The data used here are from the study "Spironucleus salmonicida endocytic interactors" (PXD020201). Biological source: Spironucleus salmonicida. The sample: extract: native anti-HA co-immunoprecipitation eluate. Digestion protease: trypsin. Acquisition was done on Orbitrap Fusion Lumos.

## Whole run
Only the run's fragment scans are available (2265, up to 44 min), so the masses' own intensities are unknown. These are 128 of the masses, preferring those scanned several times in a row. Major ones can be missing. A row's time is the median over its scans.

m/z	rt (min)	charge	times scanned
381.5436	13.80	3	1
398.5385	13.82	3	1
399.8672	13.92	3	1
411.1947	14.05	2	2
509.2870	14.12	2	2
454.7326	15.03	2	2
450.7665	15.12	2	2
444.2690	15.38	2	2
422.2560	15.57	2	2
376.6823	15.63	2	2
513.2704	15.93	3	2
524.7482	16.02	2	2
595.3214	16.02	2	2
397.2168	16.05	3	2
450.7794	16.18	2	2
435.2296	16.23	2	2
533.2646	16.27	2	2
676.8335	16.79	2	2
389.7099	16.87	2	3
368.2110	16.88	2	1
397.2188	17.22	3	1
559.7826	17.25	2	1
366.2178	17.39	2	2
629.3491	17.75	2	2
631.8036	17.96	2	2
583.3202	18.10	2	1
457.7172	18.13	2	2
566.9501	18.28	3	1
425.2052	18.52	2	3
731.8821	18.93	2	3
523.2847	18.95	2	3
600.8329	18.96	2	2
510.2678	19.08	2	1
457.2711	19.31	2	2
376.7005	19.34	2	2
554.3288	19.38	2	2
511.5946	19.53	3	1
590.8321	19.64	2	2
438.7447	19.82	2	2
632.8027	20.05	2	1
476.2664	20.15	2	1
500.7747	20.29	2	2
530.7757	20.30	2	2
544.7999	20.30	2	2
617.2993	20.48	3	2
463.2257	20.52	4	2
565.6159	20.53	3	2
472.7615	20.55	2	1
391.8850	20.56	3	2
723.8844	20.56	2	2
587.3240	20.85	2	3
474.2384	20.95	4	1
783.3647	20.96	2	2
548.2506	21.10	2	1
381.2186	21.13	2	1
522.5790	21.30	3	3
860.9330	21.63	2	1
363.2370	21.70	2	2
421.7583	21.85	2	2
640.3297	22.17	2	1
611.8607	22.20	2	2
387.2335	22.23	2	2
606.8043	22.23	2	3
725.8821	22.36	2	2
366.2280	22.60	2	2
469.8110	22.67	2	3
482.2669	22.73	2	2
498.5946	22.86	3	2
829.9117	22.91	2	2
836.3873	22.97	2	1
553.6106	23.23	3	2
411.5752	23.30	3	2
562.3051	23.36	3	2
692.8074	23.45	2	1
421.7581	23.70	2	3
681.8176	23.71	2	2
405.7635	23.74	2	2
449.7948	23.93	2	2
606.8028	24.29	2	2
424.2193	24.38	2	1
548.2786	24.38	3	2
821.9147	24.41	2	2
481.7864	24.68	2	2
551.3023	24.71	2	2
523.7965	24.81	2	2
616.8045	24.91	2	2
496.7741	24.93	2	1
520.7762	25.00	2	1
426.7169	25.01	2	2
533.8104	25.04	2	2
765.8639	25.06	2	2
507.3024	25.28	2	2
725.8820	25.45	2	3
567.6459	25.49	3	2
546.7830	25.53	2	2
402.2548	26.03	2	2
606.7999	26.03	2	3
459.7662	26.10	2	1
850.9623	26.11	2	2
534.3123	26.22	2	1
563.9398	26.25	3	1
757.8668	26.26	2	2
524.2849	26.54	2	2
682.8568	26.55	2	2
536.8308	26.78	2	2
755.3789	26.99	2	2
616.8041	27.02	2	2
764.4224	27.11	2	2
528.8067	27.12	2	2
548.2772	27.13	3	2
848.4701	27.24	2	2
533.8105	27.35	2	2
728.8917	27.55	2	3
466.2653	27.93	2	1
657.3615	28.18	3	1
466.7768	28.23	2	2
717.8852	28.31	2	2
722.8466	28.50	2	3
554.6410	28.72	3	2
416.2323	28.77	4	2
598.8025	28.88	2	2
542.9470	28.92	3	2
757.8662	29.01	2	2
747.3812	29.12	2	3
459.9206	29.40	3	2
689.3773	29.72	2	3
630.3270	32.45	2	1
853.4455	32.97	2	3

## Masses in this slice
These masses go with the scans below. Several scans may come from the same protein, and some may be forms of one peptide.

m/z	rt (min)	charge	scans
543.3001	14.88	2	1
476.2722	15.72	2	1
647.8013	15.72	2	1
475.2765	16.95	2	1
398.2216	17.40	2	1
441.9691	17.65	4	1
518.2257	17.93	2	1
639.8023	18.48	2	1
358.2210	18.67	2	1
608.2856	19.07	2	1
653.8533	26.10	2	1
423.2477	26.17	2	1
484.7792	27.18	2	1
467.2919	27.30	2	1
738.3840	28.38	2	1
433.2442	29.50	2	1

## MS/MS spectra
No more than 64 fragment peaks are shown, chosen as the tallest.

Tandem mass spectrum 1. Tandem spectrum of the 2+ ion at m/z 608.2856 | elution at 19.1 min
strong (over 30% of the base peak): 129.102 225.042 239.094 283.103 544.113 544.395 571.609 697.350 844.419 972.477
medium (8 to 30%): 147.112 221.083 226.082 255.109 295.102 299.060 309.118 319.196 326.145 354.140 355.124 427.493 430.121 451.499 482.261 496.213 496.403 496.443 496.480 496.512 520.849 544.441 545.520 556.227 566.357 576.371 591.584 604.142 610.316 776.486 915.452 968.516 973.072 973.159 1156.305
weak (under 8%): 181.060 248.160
Peak labels: 129.102 -> y1-H2O; 147.112 -> y1; 226.082 -> b2-H2O; 248.160 -> y2; 283.103 -> b3-H2O; 319.196 -> y3; 354.140 -> b4-H2O; 355.124 -> b4-NH3; 482.261 -> y4; 610.316 -> y5; 697.350 -> y6; 844.419 -> y7; 915.452 -> y8; 972.477 -> y9
Best hit: ENGAFSQYATK
Conf.: near certain
From: Ribosomal protein L3 (SS50377_14282, V6LM36)

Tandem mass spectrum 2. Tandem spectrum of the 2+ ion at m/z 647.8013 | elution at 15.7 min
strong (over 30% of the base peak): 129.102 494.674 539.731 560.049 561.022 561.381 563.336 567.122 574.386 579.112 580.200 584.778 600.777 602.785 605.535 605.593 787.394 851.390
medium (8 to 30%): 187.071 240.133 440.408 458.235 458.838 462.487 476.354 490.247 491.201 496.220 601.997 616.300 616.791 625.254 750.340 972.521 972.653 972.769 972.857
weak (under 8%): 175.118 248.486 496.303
Peak labels: 175.118 -> y1; 187.071 -> b2; 458.235 -> y4-CH4SO; 490.247 -> y8++; 496.220 -> b9++; 750.340 -> y6; 787.394 -> y7-CH4SO; 851.390 -> y7
Best hit: DAEKTLDM[+15.9949]AER
Conf.: very likely
From: WD40 repeat protein (SS50377_18663, V6LM86)

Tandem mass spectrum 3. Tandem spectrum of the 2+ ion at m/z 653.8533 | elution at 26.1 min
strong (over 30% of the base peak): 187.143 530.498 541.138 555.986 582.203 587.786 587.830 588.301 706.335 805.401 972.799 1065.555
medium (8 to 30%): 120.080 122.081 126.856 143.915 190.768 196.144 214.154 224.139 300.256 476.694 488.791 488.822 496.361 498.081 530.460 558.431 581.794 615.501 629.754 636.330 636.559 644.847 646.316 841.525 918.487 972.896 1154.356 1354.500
Peak labels: 120.080 -> Imm-F; 214.154 -> a2; 224.139 -> b2-H2O; 644.847 -> p-H2O++; 706.335 -> y7; 805.401 -> y8; 918.487 -> y9; 1065.555 -> y10
Best hit: QIFLVDSATNAK
Conf.: very likely
From: Ribosomal protein L3 (SS50377_14282, V6LM36)

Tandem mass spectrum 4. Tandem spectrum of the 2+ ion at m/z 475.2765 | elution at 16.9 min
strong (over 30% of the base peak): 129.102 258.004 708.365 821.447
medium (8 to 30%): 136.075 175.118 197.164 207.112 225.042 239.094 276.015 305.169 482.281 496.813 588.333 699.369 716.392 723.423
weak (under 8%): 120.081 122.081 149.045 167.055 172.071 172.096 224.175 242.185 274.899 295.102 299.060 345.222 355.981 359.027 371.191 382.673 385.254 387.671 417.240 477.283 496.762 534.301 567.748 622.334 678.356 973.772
Peak labels: 136.075 -> Imm-Y; 175.118 -> y1; 224.175 -> b2-H2O; 242.185 -> b2; 534.301 -> y4; 708.365 -> y6; 821.447 -> y7
Best hit: KISSPYVR
Conf.: near certain
From: WD40 repeat protein (SS50377_18663, V6LM86)

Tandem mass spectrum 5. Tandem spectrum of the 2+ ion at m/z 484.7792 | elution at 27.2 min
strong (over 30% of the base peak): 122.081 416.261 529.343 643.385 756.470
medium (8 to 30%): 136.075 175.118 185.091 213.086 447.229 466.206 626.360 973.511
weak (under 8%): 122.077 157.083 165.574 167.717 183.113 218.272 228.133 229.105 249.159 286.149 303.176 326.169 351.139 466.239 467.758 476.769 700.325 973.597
Peak labels: 175.118 -> y1; 185.091 -> a2; 213.086 -> b2; 228.133 -> internal-LN; 286.149 -> y2-NH3; 303.176 -> y2; 326.169 -> b3; 416.261 -> y3; 529.343 -> y4; 626.360 -> y5-NH3; 643.385 -> y5; 756.470 -> y6
Best hit: DPLNILQR
Conf.: near certain
From: WD40 repeat protein (SS50377_18663, V6LM86)

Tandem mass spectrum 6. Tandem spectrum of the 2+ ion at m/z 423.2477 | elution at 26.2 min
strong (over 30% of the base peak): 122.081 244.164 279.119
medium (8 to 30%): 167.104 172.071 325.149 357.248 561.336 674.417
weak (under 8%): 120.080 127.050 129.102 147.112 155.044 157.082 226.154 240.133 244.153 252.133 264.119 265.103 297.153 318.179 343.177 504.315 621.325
Peak labels: 120.080 -> Imm-F; 129.102 -> y1-H2O; 147.112 -> y1; 155.044 -> b2-NH3; 172.071 -> b2; 226.154 -> y2-H2O; 244.164 -> y2; 318.179 -> internal-LGF; 325.149 -> b4-NH3; 357.248 -> y3; 504.315 -> y4; 561.336 -> y5; 674.417 -> y6
Best hit: GNLGFLPK
Conf.: near certain
From: Ribosomal protein L3 (SS50377_14282, V6LM36)

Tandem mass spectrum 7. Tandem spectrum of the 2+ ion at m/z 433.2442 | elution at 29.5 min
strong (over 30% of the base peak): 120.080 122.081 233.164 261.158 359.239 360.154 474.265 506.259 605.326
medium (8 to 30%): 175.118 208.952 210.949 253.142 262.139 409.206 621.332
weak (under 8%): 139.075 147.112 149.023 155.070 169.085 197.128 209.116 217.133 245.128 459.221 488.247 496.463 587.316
Peak labels: 120.080 -> Imm-F; 147.112 -> y1; 197.128 -> internal-VP; 217.133 -> internal-PF-CO; 233.164 -> a2; 245.128 -> internal-PF; 261.158 -> b2; 262.139 -> y2; 360.154 -> internal-PFD; 409.206 -> y3; 459.221 -> internal-VPFD; 488.247 -> y4-H2O; 506.259 -> y4; 587.316 -> y5-H2O; 605.326 -> y5
Best hit: FLVPFDK
Conf.: very likely
From: WD40 repeat protein (SS50377_18663, V6LM86)

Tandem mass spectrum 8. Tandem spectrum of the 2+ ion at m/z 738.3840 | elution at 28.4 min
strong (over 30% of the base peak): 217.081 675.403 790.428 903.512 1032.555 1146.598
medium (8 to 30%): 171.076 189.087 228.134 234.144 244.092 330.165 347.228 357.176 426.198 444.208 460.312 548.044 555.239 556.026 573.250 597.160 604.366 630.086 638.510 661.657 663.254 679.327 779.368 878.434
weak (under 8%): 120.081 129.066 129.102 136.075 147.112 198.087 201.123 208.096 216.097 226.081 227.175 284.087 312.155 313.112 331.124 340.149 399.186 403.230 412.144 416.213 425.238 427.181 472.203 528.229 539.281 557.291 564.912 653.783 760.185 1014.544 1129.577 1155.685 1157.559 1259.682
Peak labels: 129.066 -> internal-AG; 129.102 -> y1-H2O; 147.112 -> y1; 189.087 -> a2; 198.087 -> internal-AGS-H2O; 201.123 -> internal-SL; 216.097 -> internal-AGS; 217.081 -> b2; 226.081 -> internal-NE-H2O; 227.175 -> internal-LL; 228.134 -> internal-LN; 234.144 -> y2; 244.092 -> internal-NE; 312.155 -> b3-H2O; 330.165 -> b3; 331.124 -> internal-DAGS; 347.228 -> y3; 357.176 -> internal-LNE; 416.213 -> a4; 426.198 -> b4-H2O; 427.181 -> b4-NH3; 444.208 -> b4; 460.312 -> y4; 472.203 -> internal-DLNE; 555.239 -> b5-H2O; 573.250 -> b5; 604.366 -> y6; 675.403 -> y7; 790.428 -> y8; 903.512 -> y9; 1014.544 -> y10-H2O; 1032.555 -> y10; 1129.577 -> y11-NH3; 1146.598 -> y11; 1259.682 -> y12
Best hit: TDLNELDAGSLLSK
Conf.: near certain
From: WD40 repeat protein (SS50377_18663, V6LM86)

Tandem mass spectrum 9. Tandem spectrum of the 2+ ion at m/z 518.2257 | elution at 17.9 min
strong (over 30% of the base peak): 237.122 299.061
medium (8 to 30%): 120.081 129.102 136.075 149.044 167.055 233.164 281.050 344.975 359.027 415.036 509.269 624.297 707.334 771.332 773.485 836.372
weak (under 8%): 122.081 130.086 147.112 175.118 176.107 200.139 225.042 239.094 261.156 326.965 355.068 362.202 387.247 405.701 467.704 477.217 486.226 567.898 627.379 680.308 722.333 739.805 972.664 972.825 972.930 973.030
Peak labels: 120.081 -> Imm-F; 129.102 -> y1-H2O; 130.086 -> y1-NH3; 136.075 -> Imm-Y; 147.112 -> y1; 237.122 -> a2; 261.156 -> y3; 362.202 -> y4; 467.704 -> y8++; 486.226 -> p-CH4SO++; 509.269 -> y5; 624.297 -> y6; 707.334 -> y7-CH4SO; 771.332 -> y7
Best hit: TYM[+15.9949]DFTGGK
Conf.: near certain
From: WD40 repeat protein (SS50377_18663, V6LM86)

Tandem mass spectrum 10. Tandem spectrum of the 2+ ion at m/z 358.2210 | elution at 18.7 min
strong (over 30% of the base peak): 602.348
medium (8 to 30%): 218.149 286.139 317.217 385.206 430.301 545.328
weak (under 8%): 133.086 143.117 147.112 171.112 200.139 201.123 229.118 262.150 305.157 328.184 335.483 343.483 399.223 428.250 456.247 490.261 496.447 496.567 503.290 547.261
Peak labels: 143.117 -> a2; 147.112 -> y1; 171.112 -> b2; 200.139 -> y2-H2O; 201.123 -> y2-NH3; 218.149 -> y2; 229.118 -> internal-DI; 286.139 -> b3; 317.217 -> y3; 328.184 -> internal-DIV; 385.206 -> internal-GDIV; 399.223 -> b4; 430.301 -> y4; 545.328 -> y5; 602.348 -> y6
Best hit: LGDIVAK
Conf.: near certain
From: WD40 repeat protein (SS50377_18663, V6LM86)

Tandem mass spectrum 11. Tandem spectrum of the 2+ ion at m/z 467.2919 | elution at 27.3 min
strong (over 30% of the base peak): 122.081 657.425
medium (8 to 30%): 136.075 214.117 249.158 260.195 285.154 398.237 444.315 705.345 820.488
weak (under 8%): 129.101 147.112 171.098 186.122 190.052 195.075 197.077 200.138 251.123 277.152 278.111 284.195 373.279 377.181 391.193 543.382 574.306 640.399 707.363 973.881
Peak labels: 129.101 -> y1-H2O; 136.075 -> Imm-Y; 147.112 -> y1; 186.122 -> internal-NV-CO; 214.117 -> internal-NV; 249.158 -> a2; 260.195 -> y2; 277.152 -> b2; 278.111 -> internal-YN; 284.195 -> internal-VAL; 285.154 -> internal-NVA; 373.279 -> y3; 377.181 -> internal-YNV; 391.193 -> b3; 398.237 -> internal-NVAL; 444.315 -> y4; 543.382 -> y5; 640.399 -> y6-NH3; 657.425 -> y6; 820.488 -> y7
Best hit: LYNVALLK
Conf.: near certain
From: WD40 repeat protein (SS50377_18663, V6LM86)

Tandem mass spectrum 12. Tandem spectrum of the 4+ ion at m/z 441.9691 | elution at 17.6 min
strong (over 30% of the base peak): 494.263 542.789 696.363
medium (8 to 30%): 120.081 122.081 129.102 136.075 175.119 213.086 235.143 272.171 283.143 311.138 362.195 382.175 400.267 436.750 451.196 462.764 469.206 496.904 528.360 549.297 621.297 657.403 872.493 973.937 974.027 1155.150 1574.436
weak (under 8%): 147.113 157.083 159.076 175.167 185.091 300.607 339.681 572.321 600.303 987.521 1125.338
Peak labels: 120.081 -> Imm-F; 136.075 -> Imm-Y; 159.076 -> internal-AS; 175.119 -> y1; 185.091 -> internal-SP; 213.086 -> internal-PD; 272.171 -> y2; 283.143 -> a2; 311.138 -> b2; 362.195 -> y9+++; 382.175 -> b3; 400.267 -> y3; 436.750 -> y7++; 451.196 -> b4-H2O; 469.206 -> b4; 494.263 -> y8++; 528.360 -> y4; 542.789 -> y9++; 600.303 -> y10++; 657.403 -> y5; 872.493 -> y7; 987.521 -> y8
Best hit: YFASPDPDSQEKKPR
Conf.: near certain
From: WD40 repeat protein (SS50377_18663, V6LM86)

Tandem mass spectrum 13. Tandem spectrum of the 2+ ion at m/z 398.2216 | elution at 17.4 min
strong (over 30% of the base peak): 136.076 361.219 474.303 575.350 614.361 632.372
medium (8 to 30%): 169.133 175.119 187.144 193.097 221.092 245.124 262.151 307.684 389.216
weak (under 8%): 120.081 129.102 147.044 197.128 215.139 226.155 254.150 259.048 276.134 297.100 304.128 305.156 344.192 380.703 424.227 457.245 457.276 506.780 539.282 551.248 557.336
Peak labels: 136.076 -> Imm-Y; 175.119 -> y1; 187.144 -> internal-TI-CO; 193.097 -> a2; 197.128 -> internal-TI-H2O; 215.139 -> internal-TI; 221.092 -> b2; 245.124 -> y2-NH3; 262.151 -> y2; 304.128 -> b3-H2O; 307.684 -> y6-H2O++; 344.192 -> y3-NH3; 361.219 -> y3; 389.216 -> p-H2O++; 457.276 -> y4-NH3; 474.303 -> y4; 557.336 -> y5-H2O; 575.350 -> y5; 614.361 -> y6-H2O; 632.372 -> y6
Best hit: YGTIVSR
Conf.: near certain
From: WD40 repeat protein (SS50377_18663, V6LM86)

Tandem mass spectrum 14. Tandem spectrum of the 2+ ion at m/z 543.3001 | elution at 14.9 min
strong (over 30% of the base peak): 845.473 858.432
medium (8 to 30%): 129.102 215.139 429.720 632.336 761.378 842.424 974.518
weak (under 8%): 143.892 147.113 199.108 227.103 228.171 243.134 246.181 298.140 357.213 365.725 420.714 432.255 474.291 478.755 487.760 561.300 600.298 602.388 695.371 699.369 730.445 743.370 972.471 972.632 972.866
Peak labels: 199.108 -> internal-PE-CO; 227.103 -> internal-PE; 228.171 -> b2; 298.140 -> internal-PEA; 420.714 -> y8-H2O++; 429.720 -> y8++; 432.255 -> y4; 561.300 -> y5; 632.336 -> y6; 743.370 -> y7-H2O; 761.378 -> y7; 858.432 -> y8
Best hit: KVPEAESAVR
Conf.: near certain
From: WD40 repeat protein (SS50377_18663, V6LM86)

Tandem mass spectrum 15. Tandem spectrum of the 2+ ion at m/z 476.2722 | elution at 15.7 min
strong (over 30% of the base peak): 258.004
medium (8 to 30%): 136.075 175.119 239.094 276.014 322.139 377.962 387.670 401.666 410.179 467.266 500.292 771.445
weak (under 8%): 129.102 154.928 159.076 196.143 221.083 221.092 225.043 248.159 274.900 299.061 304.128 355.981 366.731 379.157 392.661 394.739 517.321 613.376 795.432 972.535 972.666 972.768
Relative to scan 13, this peptide measures about 156.10 Da heavier. The peaks in common include that scan's b2 and y1. Shifted by that mass: scan 13's y3 to 517.321 (y4 here).
Peak labels: 136.075 -> Imm-Y; 175.119 -> y1; 221.092 -> b2; 304.128 -> b3-H2O; 322.139 -> b3; 394.739 -> y7++; 467.266 -> p-H2O++; 500.292 -> y4-NH3; 517.321 -> y4; 613.376 -> y5-NH3; 771.445 -> y7-NH3
Best hit: YGTIVSRR
Conf.: very likely
From: WD40 repeat protein (SS50377_18663, V6LM86)

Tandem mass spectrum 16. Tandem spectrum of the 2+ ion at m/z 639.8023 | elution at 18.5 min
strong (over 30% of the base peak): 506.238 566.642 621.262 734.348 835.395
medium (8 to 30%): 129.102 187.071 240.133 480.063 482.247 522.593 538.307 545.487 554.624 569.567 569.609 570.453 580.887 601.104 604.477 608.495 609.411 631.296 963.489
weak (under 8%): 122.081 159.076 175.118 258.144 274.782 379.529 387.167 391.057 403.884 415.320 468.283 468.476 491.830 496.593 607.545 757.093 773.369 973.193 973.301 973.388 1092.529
Relative to scan 2, this peptide measures about 16.00 Da lighter. Shared peaks include scan 2's b2 and y1. Shifted by that mass, divided by the ion's charge: that scan's y6 to 734.348, y7 to 835.395, y8++ to 482.247.
Peak labels: 159.076 -> a2; 175.118 -> y1; 187.071 -> b2; 482.247 -> y8++; 506.238 -> y4; 621.262 -> y5; 734.348 -> y6; 773.369 -> b7; 835.395 -> y7; 963.489 -> y8; 1092.529 -> y9
Best hit: DAEKTLDMAER
Conf.: near certain
From: WD40 repeat protein (SS50377_18663, V6LM86)

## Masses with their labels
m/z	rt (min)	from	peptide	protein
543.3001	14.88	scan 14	KVPEAESAVR	WD40 repeat protein (V6LM86)
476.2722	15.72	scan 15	YGTIVSRR	WD40 repeat protein (V6LM86)
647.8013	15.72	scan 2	DAEKTLDM[+15.9949]AER	WD40 repeat protein (V6LM86)
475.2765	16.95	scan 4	KISSPYVR	WD40 repeat protein (V6LM86)
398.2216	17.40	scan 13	YGTIVSR	WD40 repeat protein (V6LM86)
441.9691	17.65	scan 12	YFASPDPDSQEKKPR	WD40 repeat protein (V6LM86)
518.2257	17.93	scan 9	TYM[+15.9949]DFTGGK	WD40 repeat protein (V6LM86)
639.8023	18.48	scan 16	DAEKTLDMAER	WD40 repeat protein (V6LM86)
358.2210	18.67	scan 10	LGDIVAK	WD40 repeat protein (V6LM86)
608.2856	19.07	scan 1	ENGAFSQYATK	Ribosomal protein L3 (V6LM36)
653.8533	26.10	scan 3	QIFLVDSATNAK	Ribosomal protein L3 (V6LM36)
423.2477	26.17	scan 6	GNLGFLPK	Ribosomal protein L3 (V6LM36)
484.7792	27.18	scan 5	DPLNILQR	WD40 repeat protein (V6LM86)
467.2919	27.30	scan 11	LYNVALLK	WD40 repeat protein (V6LM86)
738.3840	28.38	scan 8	TDLNELDAGSLLSK	WD40 repeat protein (V6LM86)
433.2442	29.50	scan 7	FLVPFDK	WD40 repeat protein (V6LM86)

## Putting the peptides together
- Scans 1, 3 and 6: 3 peptides of Ribosomal protein L3 (SS50377_14282, V6LM36). These scans cover residues 12-19, 126-136 and 280-291 of its 383 residues.
- Scans 2, 4, 5, 7, 8, 9, 10, 11, 12, 13, 14, 15 and 16: 12 peptides of WD40 repeat protein (SS50377_18663, V6LM86). These scans cover residues 320-327, 388-394, 410-418, 890-897, 1005-1015, 1045-1052, 1139-1146, 1266-1286, 1350-1359 and 1452-1466 of its 1836 residues.